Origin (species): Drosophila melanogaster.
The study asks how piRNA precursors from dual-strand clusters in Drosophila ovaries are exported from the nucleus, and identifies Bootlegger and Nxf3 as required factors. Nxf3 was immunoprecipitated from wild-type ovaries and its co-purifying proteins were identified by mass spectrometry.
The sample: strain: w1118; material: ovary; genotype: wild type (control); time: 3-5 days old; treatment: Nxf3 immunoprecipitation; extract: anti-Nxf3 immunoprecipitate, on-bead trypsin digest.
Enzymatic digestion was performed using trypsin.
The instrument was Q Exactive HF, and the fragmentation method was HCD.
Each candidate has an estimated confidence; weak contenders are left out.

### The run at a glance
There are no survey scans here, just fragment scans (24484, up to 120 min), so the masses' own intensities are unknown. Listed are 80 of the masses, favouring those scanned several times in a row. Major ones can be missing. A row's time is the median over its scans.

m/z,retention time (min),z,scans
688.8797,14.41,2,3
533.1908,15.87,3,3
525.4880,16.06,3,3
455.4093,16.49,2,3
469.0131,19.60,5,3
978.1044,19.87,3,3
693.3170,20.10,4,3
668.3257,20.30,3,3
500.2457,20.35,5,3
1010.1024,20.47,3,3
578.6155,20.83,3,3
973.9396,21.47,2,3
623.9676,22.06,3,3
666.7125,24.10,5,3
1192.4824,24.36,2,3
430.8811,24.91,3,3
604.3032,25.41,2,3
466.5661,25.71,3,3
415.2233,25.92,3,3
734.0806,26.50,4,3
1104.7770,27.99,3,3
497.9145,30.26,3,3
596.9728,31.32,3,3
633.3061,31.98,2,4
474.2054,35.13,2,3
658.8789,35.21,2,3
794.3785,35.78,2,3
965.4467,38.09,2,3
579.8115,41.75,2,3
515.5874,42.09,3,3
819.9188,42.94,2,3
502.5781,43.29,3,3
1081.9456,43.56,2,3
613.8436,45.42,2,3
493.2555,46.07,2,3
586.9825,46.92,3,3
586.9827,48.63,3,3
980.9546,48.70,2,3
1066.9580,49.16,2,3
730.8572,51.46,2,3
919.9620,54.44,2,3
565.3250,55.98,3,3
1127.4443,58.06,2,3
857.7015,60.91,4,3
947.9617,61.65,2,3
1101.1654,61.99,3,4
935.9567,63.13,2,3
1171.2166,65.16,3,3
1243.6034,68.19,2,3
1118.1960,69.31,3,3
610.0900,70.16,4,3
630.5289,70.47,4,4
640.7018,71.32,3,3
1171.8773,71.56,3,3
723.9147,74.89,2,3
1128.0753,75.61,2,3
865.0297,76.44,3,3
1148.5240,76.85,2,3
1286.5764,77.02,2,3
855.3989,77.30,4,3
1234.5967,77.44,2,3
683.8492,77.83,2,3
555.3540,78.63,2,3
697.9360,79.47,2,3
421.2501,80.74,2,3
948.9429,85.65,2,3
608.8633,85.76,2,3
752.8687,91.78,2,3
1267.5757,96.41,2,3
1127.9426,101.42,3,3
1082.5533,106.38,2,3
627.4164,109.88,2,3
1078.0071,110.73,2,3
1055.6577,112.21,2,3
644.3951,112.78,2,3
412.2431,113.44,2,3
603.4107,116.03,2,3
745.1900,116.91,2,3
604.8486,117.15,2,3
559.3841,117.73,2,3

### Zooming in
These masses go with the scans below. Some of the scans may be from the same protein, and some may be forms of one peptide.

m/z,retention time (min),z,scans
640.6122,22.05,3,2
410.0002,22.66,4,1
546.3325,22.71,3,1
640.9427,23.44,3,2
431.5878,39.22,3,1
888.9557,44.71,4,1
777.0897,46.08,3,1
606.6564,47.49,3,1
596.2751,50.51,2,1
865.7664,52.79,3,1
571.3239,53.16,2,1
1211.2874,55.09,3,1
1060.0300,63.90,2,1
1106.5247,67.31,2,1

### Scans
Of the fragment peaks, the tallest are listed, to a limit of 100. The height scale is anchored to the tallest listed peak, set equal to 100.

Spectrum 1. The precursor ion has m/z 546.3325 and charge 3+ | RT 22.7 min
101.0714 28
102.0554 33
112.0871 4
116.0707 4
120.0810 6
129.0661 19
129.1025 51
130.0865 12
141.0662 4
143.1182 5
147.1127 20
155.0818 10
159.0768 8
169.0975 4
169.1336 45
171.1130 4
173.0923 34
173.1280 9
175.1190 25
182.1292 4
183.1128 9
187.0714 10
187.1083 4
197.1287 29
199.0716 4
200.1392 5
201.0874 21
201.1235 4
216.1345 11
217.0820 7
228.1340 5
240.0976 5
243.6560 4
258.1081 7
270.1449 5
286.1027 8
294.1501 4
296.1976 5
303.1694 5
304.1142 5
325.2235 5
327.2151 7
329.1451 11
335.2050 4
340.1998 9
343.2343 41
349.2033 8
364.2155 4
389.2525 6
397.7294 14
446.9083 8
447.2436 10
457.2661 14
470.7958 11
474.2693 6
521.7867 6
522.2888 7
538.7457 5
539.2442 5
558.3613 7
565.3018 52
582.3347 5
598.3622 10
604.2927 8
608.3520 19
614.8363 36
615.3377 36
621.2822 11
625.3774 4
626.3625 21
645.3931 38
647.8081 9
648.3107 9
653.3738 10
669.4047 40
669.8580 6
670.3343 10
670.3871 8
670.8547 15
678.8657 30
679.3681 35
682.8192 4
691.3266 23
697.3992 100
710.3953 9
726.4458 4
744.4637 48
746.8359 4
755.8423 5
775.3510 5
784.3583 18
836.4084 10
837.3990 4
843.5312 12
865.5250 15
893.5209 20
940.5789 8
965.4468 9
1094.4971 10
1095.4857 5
Peptide call: AVRPTTAPVVSSKPVK [0.99]
Peak identities: 147.1127 y_1 | 343.2343 y_3 | 558.3613 y_5 | 645.3931 y_6 | 744.4637 y_7 | 843.5312 y_8 | 940.5789 y_9 | 470.7958 y_9++ | 171.1130 b_2 | 327.2151 b_3 | 626.3625 b_6 | 697.3992 b_7 | 349.2033 b_7++ | 397.7294 b_8++ | 893.5209 b_9 | 129.1025 y_1-H2O | 130.0865 y_1-NH3 | 325.2235 y_3-H2O | 726.4458 y_7-H2O | 598.3622 y_12-H2O++ | 608.3520 b_6-H2O | 340.1998 b_7-H2O++ | 143.1182 a_2 | 669.4047 a_7 | 865.5250 a_9 | 270.1449 internal TAP | 296.1976 internal PVV | 112.0871 immonium R-NH3

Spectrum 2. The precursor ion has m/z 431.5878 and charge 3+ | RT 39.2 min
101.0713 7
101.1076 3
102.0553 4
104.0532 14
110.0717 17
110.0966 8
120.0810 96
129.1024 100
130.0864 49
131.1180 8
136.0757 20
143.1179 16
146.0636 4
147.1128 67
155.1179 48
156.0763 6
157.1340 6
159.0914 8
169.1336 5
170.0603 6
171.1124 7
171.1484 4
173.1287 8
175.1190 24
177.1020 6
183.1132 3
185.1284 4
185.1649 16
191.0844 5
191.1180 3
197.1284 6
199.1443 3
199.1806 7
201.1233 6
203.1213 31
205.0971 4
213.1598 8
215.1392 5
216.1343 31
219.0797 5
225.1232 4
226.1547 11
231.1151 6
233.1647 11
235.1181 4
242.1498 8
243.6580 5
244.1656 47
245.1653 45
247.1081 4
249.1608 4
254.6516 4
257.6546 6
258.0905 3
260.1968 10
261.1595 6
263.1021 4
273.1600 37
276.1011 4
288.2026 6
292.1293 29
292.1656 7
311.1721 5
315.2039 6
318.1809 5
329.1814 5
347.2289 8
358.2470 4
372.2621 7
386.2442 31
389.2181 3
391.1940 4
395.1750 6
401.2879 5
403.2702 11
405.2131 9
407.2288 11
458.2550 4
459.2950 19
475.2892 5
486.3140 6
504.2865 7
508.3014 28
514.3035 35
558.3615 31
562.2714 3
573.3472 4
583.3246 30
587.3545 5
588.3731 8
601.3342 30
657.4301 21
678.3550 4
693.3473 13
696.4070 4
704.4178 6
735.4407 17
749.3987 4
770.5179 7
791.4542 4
Peptide call: VMSGFLVVSKPK picked at isotope +1 [0.99]
Peak identities: 147.1128 y_1 | 244.1656 y_2 | 372.2621 y_3 | 459.2950 y_4 | 558.3615 y_5 | 657.4301 y_6 | 770.5179 y_7 | 231.1151 b_2 | 129.1024 y_1-H2O | 130.0864 y_1-NH3 | 226.1547 y_2-H2O | 203.1213 a_2 | 258.0905 internal MSG-H2O | 276.1011 internal MSG | 292.1293 internal SGF | 315.2039 internal VSK | 318.1809 internal GFL | 405.2131 internal SGFL | 101.1076 immonium K | 104.0532 immonium M | 120.0810 immonium F

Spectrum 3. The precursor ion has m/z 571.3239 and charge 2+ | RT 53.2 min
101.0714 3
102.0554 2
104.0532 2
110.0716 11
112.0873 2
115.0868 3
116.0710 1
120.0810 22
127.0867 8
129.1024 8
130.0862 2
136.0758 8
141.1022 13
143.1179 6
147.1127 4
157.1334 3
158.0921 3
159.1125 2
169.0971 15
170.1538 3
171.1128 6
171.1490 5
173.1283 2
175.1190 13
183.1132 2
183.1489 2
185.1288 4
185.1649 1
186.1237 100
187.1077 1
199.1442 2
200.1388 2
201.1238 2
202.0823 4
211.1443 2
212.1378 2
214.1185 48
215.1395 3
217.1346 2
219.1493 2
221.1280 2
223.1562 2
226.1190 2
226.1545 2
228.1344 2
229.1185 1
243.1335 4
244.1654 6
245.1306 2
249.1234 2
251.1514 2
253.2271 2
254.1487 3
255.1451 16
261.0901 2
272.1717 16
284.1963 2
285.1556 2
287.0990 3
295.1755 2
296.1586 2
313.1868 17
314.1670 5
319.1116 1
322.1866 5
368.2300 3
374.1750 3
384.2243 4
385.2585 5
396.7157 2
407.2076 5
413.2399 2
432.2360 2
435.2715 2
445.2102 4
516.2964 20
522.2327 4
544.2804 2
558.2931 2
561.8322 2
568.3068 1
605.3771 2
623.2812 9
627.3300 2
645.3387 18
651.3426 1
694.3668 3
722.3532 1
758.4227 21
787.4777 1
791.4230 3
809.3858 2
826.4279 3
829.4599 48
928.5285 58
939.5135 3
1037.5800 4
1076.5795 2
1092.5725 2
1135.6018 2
Peptide call: NVVALEMLPR [0.99]
Peak identities: 175.1190 y_1 | 272.1717 y_2 | 385.2585 y_3 | 516.2964 y_4 | 645.3387 y_5 | 758.4227 y_6 | 829.4599 y_7 | 928.5285 y_8 | 214.1185 b_2 | 313.1868 b_3 | 384.2243 b_4 | 158.0921 y_1-NH3 | 255.1451 y_2-NH3 | 368.2300 y_3-NH3 | 627.3300 y_5-H2O | 314.1670 y_5-H2O++ | 295.1755 b_3-H2O | 296.1586 b_3-NH3 | 186.1237 a_2 | 143.1179 internal VA-CO | 157.1334 internal AL-CO | 171.1128 internal VA | 171.1490 internal VV-CO | 183.1489 internal LP-CO | 185.1288 internal AL | 199.1442 internal VV | 211.1443 internal LP | 215.1395 internal LE-CO | 243.1335 internal LE | 245.1306 internal ML | 261.0901 internal EM | 284.1963 internal VAL | 374.1750 internal LEM | 413.2399 internal VALE | 445.2102 internal ALEM | 102.0554 immonium E | 104.0532 immonium M | 112.0873 immonium R-NH3

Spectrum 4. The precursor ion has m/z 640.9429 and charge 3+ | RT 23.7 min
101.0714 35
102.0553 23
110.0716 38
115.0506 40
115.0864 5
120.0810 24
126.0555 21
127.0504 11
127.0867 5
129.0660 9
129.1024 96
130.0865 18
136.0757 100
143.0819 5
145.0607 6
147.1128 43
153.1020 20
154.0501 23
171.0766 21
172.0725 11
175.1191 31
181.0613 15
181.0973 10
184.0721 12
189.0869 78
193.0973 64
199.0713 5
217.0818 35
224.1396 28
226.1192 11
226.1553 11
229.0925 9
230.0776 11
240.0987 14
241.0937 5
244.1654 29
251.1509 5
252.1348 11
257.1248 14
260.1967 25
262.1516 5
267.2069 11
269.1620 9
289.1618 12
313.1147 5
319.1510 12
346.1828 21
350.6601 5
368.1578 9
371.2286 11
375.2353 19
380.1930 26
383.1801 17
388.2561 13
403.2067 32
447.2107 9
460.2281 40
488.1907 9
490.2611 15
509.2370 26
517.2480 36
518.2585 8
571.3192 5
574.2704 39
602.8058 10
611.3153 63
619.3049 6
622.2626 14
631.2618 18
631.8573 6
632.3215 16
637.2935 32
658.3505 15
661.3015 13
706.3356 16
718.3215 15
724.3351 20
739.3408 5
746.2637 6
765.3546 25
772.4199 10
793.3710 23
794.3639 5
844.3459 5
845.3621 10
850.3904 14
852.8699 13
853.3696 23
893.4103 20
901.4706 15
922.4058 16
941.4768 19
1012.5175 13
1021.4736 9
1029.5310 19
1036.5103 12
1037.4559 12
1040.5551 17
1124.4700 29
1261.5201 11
Peptide call: SENDTLHSN[Deamidated]ESSEDLSR [0.98]
Peak identities: 175.1191 y_1 | 262.1516 y_2 | 375.2353 y_3 | 490.2611 y_4 | 619.3049 y_5 | 706.3356 y_6 | 793.3710 y_7 | 922.4058 y_8 | 1124.4700 y_10 | 1261.5201 y_11 | 631.2618 y_11++ | 852.8699 y_15++ | 217.0818 b_2 | 622.2626 y_11-H2O++ | 844.3459 y_15-NH3++ | 199.0713 b_2-H2O | 313.1147 b_3-H2O | 189.0869 a_2 | 102.0553 immonium E | 110.0716 immonium H | 853.3696 y_15++ iso1

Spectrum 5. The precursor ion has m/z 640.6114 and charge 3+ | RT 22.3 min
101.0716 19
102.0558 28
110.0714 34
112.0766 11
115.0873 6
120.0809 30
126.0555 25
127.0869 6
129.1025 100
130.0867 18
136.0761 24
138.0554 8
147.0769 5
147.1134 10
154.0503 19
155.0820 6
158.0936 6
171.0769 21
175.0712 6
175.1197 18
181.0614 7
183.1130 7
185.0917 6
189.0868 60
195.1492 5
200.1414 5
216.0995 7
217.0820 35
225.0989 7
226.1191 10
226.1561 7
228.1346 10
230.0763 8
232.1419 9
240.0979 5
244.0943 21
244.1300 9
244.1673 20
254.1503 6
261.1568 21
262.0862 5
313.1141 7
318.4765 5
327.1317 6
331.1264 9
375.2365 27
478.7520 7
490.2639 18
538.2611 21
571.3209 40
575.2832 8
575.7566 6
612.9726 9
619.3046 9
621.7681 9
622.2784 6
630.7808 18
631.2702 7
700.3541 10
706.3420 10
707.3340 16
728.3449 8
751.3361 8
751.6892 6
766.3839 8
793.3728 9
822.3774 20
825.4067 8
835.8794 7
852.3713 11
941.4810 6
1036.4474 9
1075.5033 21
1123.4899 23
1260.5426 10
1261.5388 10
Relative to scan 4, this peptide measures about 0.99 Da lighter. Shared peaks include that scan's b_2, y_1, y_3, y_4, y_5, y_6 and y_7. Moved by the same mass, divided by the ion's charge: scan 4's y_10 to 1123.4899, y_11 to 1260.5426, y_15++ to 852.3713.
Peptide call: SENDTLHSNESSEDLSR [0.99]
Peak identities: 175.1197 y_1 | 375.2365 y_3 | 490.2639 y_4 | 619.3046 y_5 | 706.3420 y_6 | 793.3728 y_7 | 1036.4474 y_9 | 1123.4899 y_10 | 1260.5426 y_11 | 630.7808 y_11++ | 852.3713 y_15++ | 217.0820 b_2 | 331.1264 b_3 | 158.0936 y_1-NH3 | 621.7681 y_11-H2O++ | 313.1141 b_3-H2O | 189.0868 a_2 | 102.0558 immonium E | 110.0714 immonium H | 1261.5388 y_11 iso1

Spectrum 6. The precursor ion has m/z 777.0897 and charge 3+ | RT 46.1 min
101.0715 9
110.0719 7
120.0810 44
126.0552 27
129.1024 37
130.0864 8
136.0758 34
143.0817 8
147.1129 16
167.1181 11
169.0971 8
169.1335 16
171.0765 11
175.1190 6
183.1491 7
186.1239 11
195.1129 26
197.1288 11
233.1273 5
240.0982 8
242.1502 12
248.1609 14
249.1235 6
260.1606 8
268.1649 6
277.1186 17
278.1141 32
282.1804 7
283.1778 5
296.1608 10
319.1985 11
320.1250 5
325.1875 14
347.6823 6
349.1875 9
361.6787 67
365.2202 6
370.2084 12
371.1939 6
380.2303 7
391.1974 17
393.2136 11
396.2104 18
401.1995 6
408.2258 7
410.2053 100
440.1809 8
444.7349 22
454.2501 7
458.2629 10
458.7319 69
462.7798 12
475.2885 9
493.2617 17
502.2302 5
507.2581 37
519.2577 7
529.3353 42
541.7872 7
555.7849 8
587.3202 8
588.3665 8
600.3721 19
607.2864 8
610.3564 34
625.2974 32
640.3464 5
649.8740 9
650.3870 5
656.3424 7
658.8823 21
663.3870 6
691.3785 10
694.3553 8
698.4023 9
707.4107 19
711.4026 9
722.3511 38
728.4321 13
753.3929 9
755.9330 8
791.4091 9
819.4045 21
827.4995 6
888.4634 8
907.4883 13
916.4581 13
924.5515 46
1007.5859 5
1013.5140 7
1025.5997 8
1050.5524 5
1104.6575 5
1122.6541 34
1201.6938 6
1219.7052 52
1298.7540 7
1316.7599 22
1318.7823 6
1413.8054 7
Peptide call: GKFEYPPPPPPPTPVQAPLATK [0.99]
Peak identities: 147.1129 y_1 | 248.1609 y_2 | 319.1985 y_3 | 529.3353 y_5 | 600.3721 y_6 | 728.4321 y_7 | 827.4995 y_8 | 924.5515 y_9 | 462.7798 y_9++ | 1025.5997 y_10 | 1122.6541 y_11 | 1219.7052 y_12 | 610.3564 y_12++ | 1316.7599 y_13 | 658.8823 y_13++ | 1413.8054 y_14 | 707.4107 y_14++ | 755.9330 y_15++ | 186.1239 b_2 | 625.2974 b_5 | 722.3511 b_6 | 361.6787 b_6++ | 819.4045 b_7 | 410.2053 b_7++ | 916.4581 b_8 | 458.7319 b_8++ | 1013.5140 b_9 | 507.2581 b_9++ | 555.7849 b_10++ | 129.1024 y_1-H2O | 130.0864 y_1-NH3 | 711.4026 y_7-NH3 | 1007.5859 y_10-H2O | 1201.6938 y_12-H2O | 1298.7540 y_13-H2O | 649.8740 y_13-H2O++ | 698.4023 y_14-H2O++ | 169.0971 b_2-NH3 | 607.2864 b_5-H2O | 401.1995 b_7-H2O++ | 694.3553 b_13-H2O++ | 791.4091 a_7 | 888.4634 a_8 | 167.1181 internal PP-CO | 169.1335 internal PV-CO | 195.1129 internal PP | 197.1288 internal PV | 249.1235 internal FE-CO | 277.1186 internal FE | 282.1804 internal APL | 296.1608 internal PPT | 325.1875 internal PVQ | 393.2136 internal PPPT | 440.1809 internal FEY | 587.3202 internal PPPPPT | 101.0715 immonium Q | 120.0810 immonium F | 136.0758 immonium Y

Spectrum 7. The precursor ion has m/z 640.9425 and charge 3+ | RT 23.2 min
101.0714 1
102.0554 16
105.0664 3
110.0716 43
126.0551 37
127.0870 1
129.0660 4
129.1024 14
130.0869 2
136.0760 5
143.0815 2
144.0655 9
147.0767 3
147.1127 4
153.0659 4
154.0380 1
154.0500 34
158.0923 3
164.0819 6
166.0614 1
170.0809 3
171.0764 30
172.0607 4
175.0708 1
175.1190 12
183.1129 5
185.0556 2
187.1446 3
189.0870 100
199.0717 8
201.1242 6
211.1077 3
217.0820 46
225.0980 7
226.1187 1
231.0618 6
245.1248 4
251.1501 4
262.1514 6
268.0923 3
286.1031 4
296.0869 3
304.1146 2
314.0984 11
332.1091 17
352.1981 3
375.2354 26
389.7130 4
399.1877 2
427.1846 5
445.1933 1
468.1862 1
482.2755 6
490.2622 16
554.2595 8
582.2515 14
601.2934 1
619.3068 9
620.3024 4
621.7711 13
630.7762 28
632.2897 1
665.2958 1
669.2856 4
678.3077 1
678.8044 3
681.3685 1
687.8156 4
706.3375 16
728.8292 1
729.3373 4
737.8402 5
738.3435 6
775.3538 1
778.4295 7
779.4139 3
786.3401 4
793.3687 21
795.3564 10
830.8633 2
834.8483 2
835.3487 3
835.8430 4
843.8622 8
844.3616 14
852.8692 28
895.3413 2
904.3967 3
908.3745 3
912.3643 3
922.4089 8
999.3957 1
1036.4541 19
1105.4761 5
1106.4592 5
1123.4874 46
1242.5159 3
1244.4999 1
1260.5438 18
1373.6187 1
The same precursor as scan 4. A modification may sit on another residue here, which would move the fragments between the two sites. Recurring here: scan 4's y_2, y_3, y_4, y_5, y_6, y_7, y_8 and y_15++.
Peptide call: SEN[Deamidated]DTLHSNESSEDLSR [0.99]
Peak identities: 175.1190 y_1 | 262.1514 y_2 | 375.2354 y_3 | 490.2622 y_4 | 619.3068 y_5 | 706.3375 y_6 | 793.3687 y_7 | 922.4089 y_8 | 1036.4541 y_9 | 1123.4874 y_10 | 1260.5438 y_11 | 630.7762 y_11++ | 1373.6187 y_12 | 737.8402 y_13++ | 795.3564 y_14++ | 852.8692 y_15++ | 217.0820 b_2 | 332.1091 b_3 | 999.3957 b_9 | 158.0923 y_1-NH3 | 245.1248 y_2-NH3 | 601.2934 y_5-H2O | 775.3538 y_7-H2O | 904.3967 y_8-H2O | 1105.4761 y_10-H2O | 1106.4592 y_10-NH3 | 621.7711 y_11-H2O++ | 678.3077 y_12-H2O++ | 678.8044 y_12-NH3++ | 843.8622 y_15-H2O++ | 844.3616 y_15-NH3++ | 199.0717 b_2-H2O | 314.0984 b_3-H2O | 189.0870 a_2 | 304.1146 a_3 | 147.0767 internal SS-CO | 175.0708 internal SS | 183.1129 internal LS-H2O | 201.1242 internal LS | 225.0980 internal HS | 231.0618 internal N[Deamidated]D | 251.1501 internal LH | 352.1981 internal TLH | 445.1933 internal N[Deamidated]DTL | 468.1862 internal HSNE | 102.0554 immonium E | 110.0716 immonium H | 738.3435 y_13++ iso1

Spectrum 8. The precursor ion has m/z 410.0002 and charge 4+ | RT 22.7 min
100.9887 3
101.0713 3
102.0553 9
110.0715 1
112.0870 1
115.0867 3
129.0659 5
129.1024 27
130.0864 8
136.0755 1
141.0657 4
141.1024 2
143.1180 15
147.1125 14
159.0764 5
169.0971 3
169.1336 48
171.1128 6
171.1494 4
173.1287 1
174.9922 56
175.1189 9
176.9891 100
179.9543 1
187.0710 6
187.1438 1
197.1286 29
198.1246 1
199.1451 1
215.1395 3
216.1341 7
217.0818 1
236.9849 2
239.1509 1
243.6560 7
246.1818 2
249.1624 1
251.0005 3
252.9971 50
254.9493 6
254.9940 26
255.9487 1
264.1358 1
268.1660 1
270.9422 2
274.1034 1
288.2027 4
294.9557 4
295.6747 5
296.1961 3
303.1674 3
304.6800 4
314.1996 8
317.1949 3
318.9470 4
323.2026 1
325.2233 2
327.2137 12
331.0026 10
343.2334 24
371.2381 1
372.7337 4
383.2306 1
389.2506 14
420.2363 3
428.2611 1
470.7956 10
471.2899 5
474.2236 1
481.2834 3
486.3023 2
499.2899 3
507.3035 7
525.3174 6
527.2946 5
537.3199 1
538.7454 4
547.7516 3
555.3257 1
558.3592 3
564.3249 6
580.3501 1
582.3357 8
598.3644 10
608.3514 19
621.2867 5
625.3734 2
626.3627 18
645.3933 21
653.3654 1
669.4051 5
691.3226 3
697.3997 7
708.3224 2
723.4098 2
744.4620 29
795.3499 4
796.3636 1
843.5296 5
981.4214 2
Same neutral mass as scan 1, in a different charge state and at about the same time. The peaks in common include scan 1's b_7, y_1, y_3, y_5, y_6, y_7, y_8 and y_9++.
Peptide call: AVRPTTAPVVSSKPVK [0.99]
Peak identities: 147.1125 y_1 | 246.1818 y_2 | 343.2334 y_3 | 558.3592 y_5 | 645.3933 y_6 | 323.2026 y_6++ | 744.4620 y_7 | 372.7337 y_7++ | 843.5296 y_8 | 470.7956 y_9++ | 314.1996 y_9+++ | 171.1128 b_2 | 327.2137 b_3 | 525.3174 b_5 | 626.3627 b_6 | 697.3997 b_7 | 129.1024 y_1-H2O | 130.0864 y_1-NH3 | 325.2233 y_3-H2O | 507.3035 b_5-H2O | 608.3514 b_6-H2O | 304.6800 b_6-H2O++ | 143.1180 a_2 | 598.3644 a_6 | 669.4051 a_7 | 268.1660 internal APV | 296.1961 internal PVV | 303.1674 internal SSK | 383.2306 internal PVVS | 112.0870 immonium R-NH3

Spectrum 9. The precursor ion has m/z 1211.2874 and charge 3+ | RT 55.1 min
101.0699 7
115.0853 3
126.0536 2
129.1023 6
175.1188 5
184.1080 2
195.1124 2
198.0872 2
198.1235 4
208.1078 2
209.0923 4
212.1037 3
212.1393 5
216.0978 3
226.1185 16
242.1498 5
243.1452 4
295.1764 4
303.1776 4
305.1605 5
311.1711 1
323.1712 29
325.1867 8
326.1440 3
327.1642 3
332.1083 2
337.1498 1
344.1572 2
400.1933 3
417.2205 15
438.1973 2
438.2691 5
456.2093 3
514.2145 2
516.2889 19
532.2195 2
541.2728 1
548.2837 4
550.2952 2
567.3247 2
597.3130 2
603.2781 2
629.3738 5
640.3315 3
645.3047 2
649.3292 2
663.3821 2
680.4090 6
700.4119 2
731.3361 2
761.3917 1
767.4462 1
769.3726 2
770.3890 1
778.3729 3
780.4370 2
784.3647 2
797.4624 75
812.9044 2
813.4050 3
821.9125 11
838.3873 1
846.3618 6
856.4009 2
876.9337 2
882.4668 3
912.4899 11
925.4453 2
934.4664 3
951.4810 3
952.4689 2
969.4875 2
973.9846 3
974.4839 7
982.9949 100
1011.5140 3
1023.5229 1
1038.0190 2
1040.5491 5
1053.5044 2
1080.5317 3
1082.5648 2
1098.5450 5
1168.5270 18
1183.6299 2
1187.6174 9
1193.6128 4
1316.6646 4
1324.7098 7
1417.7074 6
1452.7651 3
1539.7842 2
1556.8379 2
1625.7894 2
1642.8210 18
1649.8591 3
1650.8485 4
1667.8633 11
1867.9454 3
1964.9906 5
Peptide call: NKPNLISDESIIQSQPPQPQTEFQDPAIVNQR [0.99]
Peak identities: 175.1188 y_1 | 303.1776 y_2 | 417.2205 y_3 | 516.2889 y_4 | 629.3738 y_5 | 700.4119 y_6 | 797.4624 y_7 | 912.4899 y_8 | 1040.5491 y_9 | 1187.6174 y_10 | 1316.6646 y_11 | 1417.7074 y_12 | 1642.8210 y_14 | 821.9125 y_14++ | 1867.9454 y_16 | 934.4664 y_16++ | 1964.9906 y_17 | 982.9949 y_17++ | 243.1452 b_2 | 567.3247 b_5 | 680.4090 b_6 | 767.4462 b_7 | 882.4668 b_8 | 1011.5140 b_9 | 1098.5450 b_10 | 1324.7098 b_12 | 1452.7651 b_13 | 1667.8633 b_15 | 400.1933 y_3-NH3 | 780.4370 y_7-NH3 | 1023.5229 y_9-NH3 | 1625.7894 y_14-NH3 | 812.9044 y_14-H2O++ | 813.4050 y_14-NH3++ | 876.9337 y_15-H2O++ | 973.9846 y_17-H2O++ | 974.4839 y_17-NH3++ | 1038.0190 y_18-H2O++ | 226.1185 b_2-NH3 | 323.1712 b_3-NH3 | 550.2952 b_5-NH3 | 663.3821 b_6-NH3 | 1080.5317 b_10-H2O | 1193.6128 b_11-H2O | 597.3130 b_11-H2O++ | 761.3917 b_14-H2O++ | 1649.8591 b_15-H2O | 184.1080 internal PN-CO | 195.1124 internal PP | 198.0872 internal QS-H2O | 212.1037 internal PN | 216.0978 internal QS | 242.1498 internal IQ | 325.1867 internal PNL | 326.1440 internal QSQ-H2O | 327.1642 internal PQT | 332.1083 internal SDE | 344.1572 internal QSQ | 438.2691 internal PNLI | 456.2093 internal PQTE | 548.2837 internal PPQPQ | 603.2781 internal PQTEF | 640.3315 internal PNLISD | 649.3292 internal PPQPQT | 731.3361 internal PQTEFQ | 101.0699 immonium Q | 1650.8485 b_15-H2O iso1

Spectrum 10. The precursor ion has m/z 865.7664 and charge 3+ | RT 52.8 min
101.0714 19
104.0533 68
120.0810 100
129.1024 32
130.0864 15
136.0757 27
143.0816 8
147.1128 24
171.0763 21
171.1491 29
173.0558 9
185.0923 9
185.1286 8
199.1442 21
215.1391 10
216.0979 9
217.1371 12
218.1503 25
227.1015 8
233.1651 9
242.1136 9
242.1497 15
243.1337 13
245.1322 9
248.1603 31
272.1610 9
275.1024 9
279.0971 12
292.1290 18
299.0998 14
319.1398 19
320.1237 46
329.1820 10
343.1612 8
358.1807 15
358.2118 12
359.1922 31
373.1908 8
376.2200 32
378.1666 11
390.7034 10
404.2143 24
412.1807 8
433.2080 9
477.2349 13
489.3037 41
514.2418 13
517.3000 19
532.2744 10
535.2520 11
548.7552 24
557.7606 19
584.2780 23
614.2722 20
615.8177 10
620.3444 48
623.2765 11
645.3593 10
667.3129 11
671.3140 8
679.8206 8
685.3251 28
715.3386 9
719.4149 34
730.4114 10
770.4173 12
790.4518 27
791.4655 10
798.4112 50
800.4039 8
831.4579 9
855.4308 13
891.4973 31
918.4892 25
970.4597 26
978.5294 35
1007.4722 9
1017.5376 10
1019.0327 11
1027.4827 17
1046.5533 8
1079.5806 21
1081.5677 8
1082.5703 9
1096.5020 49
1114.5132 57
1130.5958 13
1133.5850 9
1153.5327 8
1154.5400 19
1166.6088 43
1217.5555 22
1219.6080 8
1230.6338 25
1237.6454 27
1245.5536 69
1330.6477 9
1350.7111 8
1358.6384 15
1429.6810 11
Peptide call: RSNPETIGDGSMLASTSTAVMLQTK [0.99]
Peak identities: 147.1128 y_1 | 248.1603 y_2 | 376.2200 y_3 | 489.3037 y_4 | 620.3444 y_5 | 719.4149 y_6 | 790.4518 y_7 | 891.4973 y_8 | 978.5294 y_9 | 1079.5806 y_10 | 1166.6088 y_11 | 1237.6454 y_12 | 358.1807 b_3 | 584.2780 b_5 | 685.3251 b_6 | 798.4112 b_7 | 855.4308 b_8 | 970.4597 b_9 | 1027.4827 b_10 | 514.2418 b_10++ | 1114.5132 b_11 | 557.7606 b_11++ | 1245.5536 b_12 | 623.2765 b_12++ | 1358.6384 b_13 | 679.8206 b_13++ | 1429.6810 b_14 | 715.3386 b_14++ | 129.1024 y_1-H2O | 130.0864 y_1-NH3 | 358.2118 y_3-H2O | 359.1922 y_3-NH3 | 667.3129 b_6-H2O | 390.7034 b_7-H2O++ | 1096.5020 b_11-H2O | 548.7552 b_11-H2O++ | 614.2722 b_12-H2O++ | 671.3140 b_13-NH3++ | 770.4173 a_7 | 1217.5555 a_12 | 1330.6477 a_13 | 173.0558 internal GD | 185.1286 internal LA | 215.1391 internal TI | 217.1371 internal ML-CO | 227.1015 internal PE | 242.1497 internal LQ | 245.1322 internal ML | 272.1610 internal TIG | 343.1612 internal IGDG | 373.1908 internal MLQ | 101.0714 immonium Q | 104.0533 immonium M

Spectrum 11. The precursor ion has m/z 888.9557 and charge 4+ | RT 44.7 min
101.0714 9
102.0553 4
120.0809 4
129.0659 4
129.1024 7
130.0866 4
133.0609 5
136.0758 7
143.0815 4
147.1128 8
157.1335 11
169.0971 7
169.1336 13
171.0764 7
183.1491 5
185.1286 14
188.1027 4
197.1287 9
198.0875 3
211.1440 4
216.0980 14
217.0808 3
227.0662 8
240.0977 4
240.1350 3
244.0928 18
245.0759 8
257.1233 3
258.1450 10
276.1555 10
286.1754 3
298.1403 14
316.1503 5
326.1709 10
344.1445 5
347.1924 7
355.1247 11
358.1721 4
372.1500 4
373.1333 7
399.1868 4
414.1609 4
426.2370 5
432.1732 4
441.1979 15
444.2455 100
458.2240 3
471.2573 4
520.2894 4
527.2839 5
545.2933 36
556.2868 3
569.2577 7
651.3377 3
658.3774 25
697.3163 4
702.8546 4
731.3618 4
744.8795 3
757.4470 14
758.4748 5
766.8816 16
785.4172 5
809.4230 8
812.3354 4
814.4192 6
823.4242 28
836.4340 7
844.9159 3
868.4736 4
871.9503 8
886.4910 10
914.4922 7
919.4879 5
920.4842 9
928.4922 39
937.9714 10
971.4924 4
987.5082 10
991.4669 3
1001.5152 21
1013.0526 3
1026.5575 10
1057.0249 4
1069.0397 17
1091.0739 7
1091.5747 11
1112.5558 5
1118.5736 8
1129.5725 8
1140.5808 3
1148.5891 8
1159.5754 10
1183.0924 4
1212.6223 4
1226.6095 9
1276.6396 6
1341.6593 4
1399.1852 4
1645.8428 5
Peptide call: IATNAGATDRPAHQQLPLPVEDQQDEVLTPAEK [0.99]
Peak identities: 147.1128 y_1 | 276.1555 y_2 | 347.1924 y_3 | 444.2455 y_4 | 545.2933 y_5 | 658.3774 y_6 | 757.4470 y_7 | 886.4910 y_8 | 1001.5152 y_9 | 1129.5725 y_10 | 185.1286 b_2 | 286.1754 b_3 | 471.2573 b_5 | 971.4924 b_10 | 1276.6396 b_13 | 702.8546 b_14++ | 766.8816 b_15++ | 1645.8428 b_16 | 823.4242 b_16++ | 871.9503 b_17++ | 928.4922 b_18++ | 1026.5575 b_20++ | 1091.0739 b_21++ | 1148.5891 b_22++ | 1212.6223 b_23++ | 129.1024 y_1-H2O | 130.0866 y_1-NH3 | 258.1450 y_2-H2O | 426.2370 y_4-H2O | 527.2839 y_5-H2O | 868.4736 y_8-H2O | 1112.5558 y_10-NH3 | 556.2868 y_10-H2O++ | 814.4192 b_16-H2O++ | 919.4879 b_18-H2O++ | 157.1335 a_2 | 129.0659 internal AG | 169.0971 internal PA | 169.1336 internal PV-CO | 183.1491 internal LP-CO | 188.1027 internal TN-CO | 197.1287 internal PV | 198.0875 internal TN-H2O | 211.1440 internal LP | 216.0980 internal TN | 217.0808 internal TD | 227.0662 internal ED-H2O | 244.0928 internal DQ | 245.0759 internal ED | 257.1233 internal QQ | 298.1403 internal PAE | 326.1709 internal PVE | 344.1445 internal VED | 355.1247 internal EDQ-H2O | 358.1721 internal ATNA | 372.1500 internal DQQ | 373.1333 internal EDQ | 399.1868 internal TPAE | 441.1979 internal PVED | 569.2577 internal PVEDQ | 651.3377 internal PLPVED | 697.3163 internal PVEDQQ | 101.0714 immonium Q | 102.0553 immonium E | 1091.5747 b_21++ iso1

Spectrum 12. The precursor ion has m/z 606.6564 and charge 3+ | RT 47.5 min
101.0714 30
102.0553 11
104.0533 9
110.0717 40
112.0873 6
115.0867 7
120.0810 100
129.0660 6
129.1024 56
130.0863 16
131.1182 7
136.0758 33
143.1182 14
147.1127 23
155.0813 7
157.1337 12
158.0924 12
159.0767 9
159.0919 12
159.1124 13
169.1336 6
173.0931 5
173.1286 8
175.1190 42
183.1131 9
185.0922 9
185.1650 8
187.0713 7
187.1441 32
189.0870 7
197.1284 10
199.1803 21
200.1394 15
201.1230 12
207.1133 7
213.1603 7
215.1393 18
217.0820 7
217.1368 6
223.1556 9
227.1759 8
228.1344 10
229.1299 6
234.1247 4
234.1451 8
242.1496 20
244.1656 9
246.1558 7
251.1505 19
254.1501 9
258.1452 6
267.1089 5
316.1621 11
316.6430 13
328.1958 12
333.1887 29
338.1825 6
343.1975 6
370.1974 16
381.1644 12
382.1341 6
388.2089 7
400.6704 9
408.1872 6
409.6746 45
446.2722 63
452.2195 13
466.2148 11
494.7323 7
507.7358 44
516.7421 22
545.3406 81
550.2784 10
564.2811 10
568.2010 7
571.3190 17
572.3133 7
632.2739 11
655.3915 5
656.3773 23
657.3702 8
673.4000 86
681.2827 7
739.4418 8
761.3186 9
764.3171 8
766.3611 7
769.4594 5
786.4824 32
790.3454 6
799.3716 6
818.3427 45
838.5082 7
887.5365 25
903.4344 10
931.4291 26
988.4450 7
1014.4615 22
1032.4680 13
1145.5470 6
Peptide call: HLHEDEGLTLQVLSAR [0.99]
Peak identities: 175.1190 y_1 | 246.1558 y_2 | 333.1887 y_3 | 446.2722 y_4 | 545.3406 y_5 | 673.4000 y_6 | 786.4824 y_7 | 887.5365 y_8 | 251.1505 b_2 | 388.2089 b_3 | 632.2739 b_5 | 316.6430 b_5++ | 761.3186 b_6 | 381.1644 b_6++ | 818.3427 b_7 | 409.6746 b_7++ | 931.4291 b_8 | 466.2148 b_8++ | 1032.4680 b_9 | 516.7421 b_9++ | 158.0924 y_1-NH3 | 229.1299 y_2-NH3 | 316.1621 y_3-NH3 | 655.3915 y_6-H2O | 656.3773 y_6-NH3 | 328.1958 y_6-H2O++ | 769.4594 y_7-NH3 | 370.1974 b_3-H2O | 400.6704 b_7-H2O++ | 1014.4615 b_9-H2O | 507.7358 b_9-H2O++ | 564.2811 b_10-H2O++ | 223.1556 a_2 | 790.3454 a_7 | 903.4344 a_8 | 159.0767 internal SA | 173.1286 internal LS-CO | 183.1131 internal LS-H2O | 185.1650 internal VL-CO | 187.0713 internal EG | 187.1441 internal LT-CO | 197.1284 internal LT-H2O | 200.1394 internal QV-CO | 201.1230 internal LS | 213.1603 internal VL | 215.1393 internal LT | 228.1344 internal QV | 242.1496 internal LQ | 267.1089 internal HE | 343.1975 internal TLQ | 382.1341 internal HED | 101.0714 immonium Q | 102.0553 immonium E | 110.0717 immonium H | 112.0873 immonium R-NH3

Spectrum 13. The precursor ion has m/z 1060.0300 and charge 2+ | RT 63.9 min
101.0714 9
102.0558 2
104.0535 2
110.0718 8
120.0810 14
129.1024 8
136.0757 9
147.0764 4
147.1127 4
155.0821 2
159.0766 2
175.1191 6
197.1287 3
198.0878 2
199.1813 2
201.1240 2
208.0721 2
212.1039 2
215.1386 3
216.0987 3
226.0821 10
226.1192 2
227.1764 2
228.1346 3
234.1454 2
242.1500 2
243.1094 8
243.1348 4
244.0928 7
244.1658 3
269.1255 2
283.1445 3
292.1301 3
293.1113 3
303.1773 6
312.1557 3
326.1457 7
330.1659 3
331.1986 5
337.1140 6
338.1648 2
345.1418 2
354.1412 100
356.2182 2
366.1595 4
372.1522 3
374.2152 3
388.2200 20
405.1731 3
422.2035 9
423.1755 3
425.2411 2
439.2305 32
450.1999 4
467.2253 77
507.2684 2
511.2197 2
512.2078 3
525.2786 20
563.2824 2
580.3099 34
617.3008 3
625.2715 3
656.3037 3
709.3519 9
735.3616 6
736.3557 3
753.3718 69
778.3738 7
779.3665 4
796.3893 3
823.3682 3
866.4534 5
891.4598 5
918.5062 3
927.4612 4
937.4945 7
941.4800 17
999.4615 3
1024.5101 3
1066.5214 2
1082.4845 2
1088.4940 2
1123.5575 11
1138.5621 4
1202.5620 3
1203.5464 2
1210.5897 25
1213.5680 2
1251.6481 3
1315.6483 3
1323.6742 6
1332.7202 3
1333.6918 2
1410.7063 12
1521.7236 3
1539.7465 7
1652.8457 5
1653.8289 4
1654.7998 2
Peptide call: [Gln->pyro-Glu]-QNQILESISGEAIPMHGPSK [0.99]
Peak identities: 147.1127 y_1 | 234.1454 y_2 | 331.1986 y_3 | 388.2200 y_4 | 525.2786 y_5 | 753.3718 y_7 | 866.4534 y_8 | 937.4945 y_9 | 1123.5575 y_11 | 1210.5897 y_12 | 1323.6742 y_13 | 1410.7063 y_14 | 1539.7465 y_15 | 1652.8457 y_16 | 226.0821 b_2 | 354.1412 b_3 | 467.2253 b_4 | 580.3099 b_5 | 709.3519 b_6 | 796.3893 b_7 | 129.1024 y_1-H2O | 507.2684 y_5-H2O | 735.3616 y_7-H2O | 208.0721 b_2-H2O | 337.1140 b_3-NH3 | 450.1999 b_4-NH3 | 563.2824 b_5-NH3 | 778.3738 b_7-H2O | 891.4598 b_8-H2O | 198.0878 a_2 | 326.1457 a_3 | 439.2305 a_4 | 155.0821 internal GP | 199.1813 internal IL-CO | 201.1240 internal SI | 215.1386 internal LE-CO | 227.1764 internal IL | 242.1500 internal QI | 243.1094 internal NQ | 243.1348 internal LE | 312.1557 internal LES-H2O | 330.1659 internal LES | 345.1418 internal SGEA | 356.2182 internal ILE | 366.1595 internal PMH | 101.0714 immonium Q | 102.0558 immonium E | 104.0535 immonium M | 110.0718 immonium H

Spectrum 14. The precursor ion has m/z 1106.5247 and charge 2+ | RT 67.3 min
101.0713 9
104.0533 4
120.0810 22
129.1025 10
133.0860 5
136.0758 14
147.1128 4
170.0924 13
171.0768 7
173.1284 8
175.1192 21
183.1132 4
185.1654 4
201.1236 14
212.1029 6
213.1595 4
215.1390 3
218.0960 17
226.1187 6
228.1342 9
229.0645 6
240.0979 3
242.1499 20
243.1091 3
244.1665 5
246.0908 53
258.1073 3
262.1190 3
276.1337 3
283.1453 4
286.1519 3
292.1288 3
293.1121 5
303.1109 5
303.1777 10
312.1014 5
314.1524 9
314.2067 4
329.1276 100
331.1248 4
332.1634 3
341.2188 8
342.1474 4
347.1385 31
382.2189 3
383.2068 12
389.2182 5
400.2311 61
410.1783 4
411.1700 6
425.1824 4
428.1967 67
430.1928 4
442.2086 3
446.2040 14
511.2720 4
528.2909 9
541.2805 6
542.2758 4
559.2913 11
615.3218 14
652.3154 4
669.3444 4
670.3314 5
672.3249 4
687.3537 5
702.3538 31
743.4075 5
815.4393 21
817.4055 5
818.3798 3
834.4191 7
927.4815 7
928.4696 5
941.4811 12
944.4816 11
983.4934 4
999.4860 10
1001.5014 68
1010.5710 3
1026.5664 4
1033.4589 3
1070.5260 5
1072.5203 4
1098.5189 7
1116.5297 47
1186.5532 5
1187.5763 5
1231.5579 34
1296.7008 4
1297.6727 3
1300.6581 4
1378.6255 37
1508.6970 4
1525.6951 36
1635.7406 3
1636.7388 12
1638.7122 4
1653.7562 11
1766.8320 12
Peptide call: NMTVLQFFDN[Deamidated]GEISSQPQR [0.99]
Peak identities: 175.1192 y_1 | 303.1777 y_2 | 400.2311 y_3 | 528.2909 y_4 | 615.3218 y_5 | 702.3538 y_6 | 815.4393 y_7 | 944.4816 y_8 | 1001.5014 y_9 | 1116.5297 y_10 | 1231.5579 y_11 | 1378.6255 y_12 | 1525.6951 y_13 | 1653.7562 y_14 | 1766.8320 y_15 | 246.0908 b_2 | 347.1385 b_3 | 446.2040 b_4 | 559.2913 b_5 | 687.3537 b_6 | 834.4191 b_7 | 286.1519 y_2-NH3 | 382.2189 y_3-H2O | 383.2068 y_3-NH3 | 983.4934 y_9-H2O | 1098.5189 y_10-H2O | 1635.7406 y_14-H2O | 1636.7388 y_14-NH3 | 818.3798 y_14-H2O++ | 229.0645 b_2-NH3 | 329.1276 b_3-H2O | 428.1967 b_4-H2O | 541.2805 b_5-H2O | 669.3444 b_6-H2O | 218.0960 a_2 | 173.1284 internal TV-CO | 183.1132 internal TV-H2O | 185.1654 internal VL-CO | 201.1236 internal TV | 213.1595 internal VL | 226.1187 internal QP | 242.1499 internal LQ | 276.1337 internal QF | 314.1524 internal MTV-H2O | 314.2067 internal TVL | 332.1634 internal MTV | 341.2188 internal VLQ | 389.2182 internal LQF | 101.0713 immonium Q | 104.0533 immonium M | 120.0810 immonium F

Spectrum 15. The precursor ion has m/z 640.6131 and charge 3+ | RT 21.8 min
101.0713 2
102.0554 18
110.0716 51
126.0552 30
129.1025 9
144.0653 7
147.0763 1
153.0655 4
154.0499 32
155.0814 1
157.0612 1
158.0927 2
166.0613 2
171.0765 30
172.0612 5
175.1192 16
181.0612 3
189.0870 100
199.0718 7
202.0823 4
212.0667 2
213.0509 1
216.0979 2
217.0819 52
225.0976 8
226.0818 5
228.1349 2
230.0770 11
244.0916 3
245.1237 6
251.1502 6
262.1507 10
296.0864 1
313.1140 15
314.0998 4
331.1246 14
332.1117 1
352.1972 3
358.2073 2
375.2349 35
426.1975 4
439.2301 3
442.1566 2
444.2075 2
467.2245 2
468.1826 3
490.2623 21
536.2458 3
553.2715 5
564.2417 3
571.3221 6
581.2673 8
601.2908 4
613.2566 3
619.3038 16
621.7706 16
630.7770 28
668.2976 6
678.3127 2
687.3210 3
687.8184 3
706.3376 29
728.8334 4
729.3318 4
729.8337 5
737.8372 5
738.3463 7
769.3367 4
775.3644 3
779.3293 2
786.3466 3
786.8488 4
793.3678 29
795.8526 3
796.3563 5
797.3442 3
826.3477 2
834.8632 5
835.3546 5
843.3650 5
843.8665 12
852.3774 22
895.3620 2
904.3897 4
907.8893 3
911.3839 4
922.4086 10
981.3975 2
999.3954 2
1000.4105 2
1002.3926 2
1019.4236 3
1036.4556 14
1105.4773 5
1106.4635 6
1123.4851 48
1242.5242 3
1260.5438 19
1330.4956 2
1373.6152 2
Same precursor as scan 5. The peaks in common include scan 5's y_5, y_6, y_7, y_9, y_10, y_11, y_11++ and y_15++.
Peptide call: SENDTLHSNESSEDLSR [0.99]
Peak identities: 175.1192 y_1 | 262.1507 y_2 | 375.2349 y_3 | 490.2623 y_4 | 619.3038 y_5 | 706.3376 y_6 | 793.3678 y_7 | 922.4086 y_8 | 1036.4556 y_9 | 1123.4851 y_10 | 1260.5438 y_11 | 630.7770 y_11++ | 687.3210 y_12++ | 737.8372 y_13++ | 852.3774 y_15++ | 217.0819 b_2 | 331.1246 b_3 | 797.3442 b_7 | 158.0927 y_1-NH3 | 245.1237 y_2-NH3 | 358.2073 y_3-NH3 | 601.2908 y_5-H2O | 775.3644 y_7-H2O | 1019.4236 y_9-NH3 | 1105.4773 y_10-H2O | 1106.4635 y_10-NH3 | 1242.5242 y_11-H2O | 621.7706 y_11-H2O++ | 678.3127 y_12-H2O++ | 728.8334 y_13-H2O++ | 729.3318 y_13-NH3++ | 786.3466 y_14-H2O++ | 786.8488 y_14-NH3++ | 843.3650 y_15-H2O++ | 843.8665 y_15-NH3++ | 907.8893 y_16-H2O++ | 199.0718 b_2-H2O | 313.1140 b_3-H2O | 314.0998 b_3-NH3 | 779.3293 b_7-H2O | 981.3975 b_9-NH3 | 189.0870 a_2 | 202.0823 internal SN | 216.0979 internal EN-CO | 225.0976 internal HS | 226.0818 internal EN-H2O | 230.0770 internal ND | 244.0916 internal EN | 251.1502 internal LH | 332.1117 internal SED | 352.1972 internal TLH | 439.2301 internal TLHS | 444.2075 internal NDTL | 467.2245 internal DTLH | 468.1826 internal HSNE | 102.0554 immonium E | 110.0716 immonium H | 687.8184 y_12++ iso1 | 729.8337 y_13-NH3++ iso1

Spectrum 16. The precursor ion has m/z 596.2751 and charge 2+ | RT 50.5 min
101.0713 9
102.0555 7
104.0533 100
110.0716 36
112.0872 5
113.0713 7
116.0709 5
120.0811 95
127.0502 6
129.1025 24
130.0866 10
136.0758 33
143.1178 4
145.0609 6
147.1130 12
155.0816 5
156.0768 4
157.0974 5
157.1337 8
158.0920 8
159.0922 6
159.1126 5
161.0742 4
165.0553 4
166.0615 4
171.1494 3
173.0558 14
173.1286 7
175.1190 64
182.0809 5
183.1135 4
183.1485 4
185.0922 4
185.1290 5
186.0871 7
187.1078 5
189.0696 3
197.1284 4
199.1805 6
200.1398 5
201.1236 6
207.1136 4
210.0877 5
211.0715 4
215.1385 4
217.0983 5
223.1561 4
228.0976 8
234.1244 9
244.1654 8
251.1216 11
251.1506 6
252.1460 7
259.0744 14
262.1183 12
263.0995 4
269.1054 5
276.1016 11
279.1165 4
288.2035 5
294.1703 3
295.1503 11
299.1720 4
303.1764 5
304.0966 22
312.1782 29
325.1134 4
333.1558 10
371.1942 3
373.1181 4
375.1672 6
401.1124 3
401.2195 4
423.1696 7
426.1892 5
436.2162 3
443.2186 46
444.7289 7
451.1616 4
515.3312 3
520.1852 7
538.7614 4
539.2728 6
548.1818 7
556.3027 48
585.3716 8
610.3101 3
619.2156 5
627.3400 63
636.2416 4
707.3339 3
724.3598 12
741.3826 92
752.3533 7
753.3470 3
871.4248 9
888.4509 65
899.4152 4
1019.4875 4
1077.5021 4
Peptide call: N[Deamidated]GMFNALMHR [0.99]
Peak identities: 175.1190 y_1 | 312.1782 y_2 | 443.2186 y_3 | 556.3027 y_4 | 627.3400 y_5 | 741.3826 y_6 | 371.1942 y_6++ | 888.4509 y_7 | 444.7289 y_7++ | 1019.4875 y_8 | 538.7614 y_9++ | 173.0558 b_2 | 304.0966 b_3 | 451.1616 b_4 | 636.2416 b_6 | 158.0920 y_1-NH3 | 295.1503 y_2-NH3 | 426.1892 y_3-NH3 | 539.2728 y_4-NH3 | 610.3101 y_5-NH3 | 724.3598 y_6-NH3 | 871.4248 y_7-NH3 | 436.2162 y_7-NH3++ | 548.1818 b_5-NH3 | 619.2156 b_6-NH3 | 145.0609 a_2 | 276.1016 a_3 | 423.1696 a_4 | 157.1337 internal AL-CO | 161.0742 internal GM-CO | 185.1290 internal AL | 186.0871 internal NA | 189.0696 internal GM | 234.1244 internal FN-CO | 251.1216 internal MF-CO | 262.1183 internal FN | 269.1054 internal MH | 279.1165 internal MF | 299.1720 internal NAL | 333.1558 internal FNA | 104.0533 immonium M | 110.0716 immonium H | 112.0872 immonium R-NH3 | 120.0811 immonium F

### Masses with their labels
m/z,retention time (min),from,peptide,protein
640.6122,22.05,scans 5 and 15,SENDTLHSNESSEDLSR,cup
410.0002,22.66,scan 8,AVRPTTAPVVSSKPVK,cup
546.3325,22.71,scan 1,AVRPTTAPVVSSKPVK,cup
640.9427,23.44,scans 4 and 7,SEN[Deamidated]DTLHSNESSEDLSR,cup
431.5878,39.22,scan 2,VMSGFLVVSKPK picked at isotope +1,cup
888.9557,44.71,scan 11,IATNAGATDRPAHQQLPLPVEDQQDEVLTPAEK,cup
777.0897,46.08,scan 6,GKFEYPPPPPPPTPVQAPLATK,cup
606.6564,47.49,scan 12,HLHEDEGLTLQVLSAR,cup
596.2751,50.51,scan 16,N[Deamidated]GMFNALMHR,cup
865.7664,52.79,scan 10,RSNPETIGDGSMLASTSTAVMLQTK,cup
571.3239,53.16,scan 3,NVVALEMLPR,cup
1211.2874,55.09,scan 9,NKPNLISDESIIQSQPPQPQTEFQDPAIVNQR,cup
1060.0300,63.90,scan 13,[Gln->pyro-Glu]-QNQILESISGEAIPMHGPSK,cup
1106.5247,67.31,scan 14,NMTVLQFFDN[Deamidated]GEISSQPQR,cup

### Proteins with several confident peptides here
- Scans 1, 2, 3, 4, 5, 6, 7, 8, 9, 10, 11, 12, 13, 14, 15 and 16: 12 peptides of Protein cup (cup, Q9VMA3). These scans cover residues 17-71, 155-189, 210-245, 310-325, 337-346, 410-441, 481-499, 513-529 and 538-549 of its 1117 residues.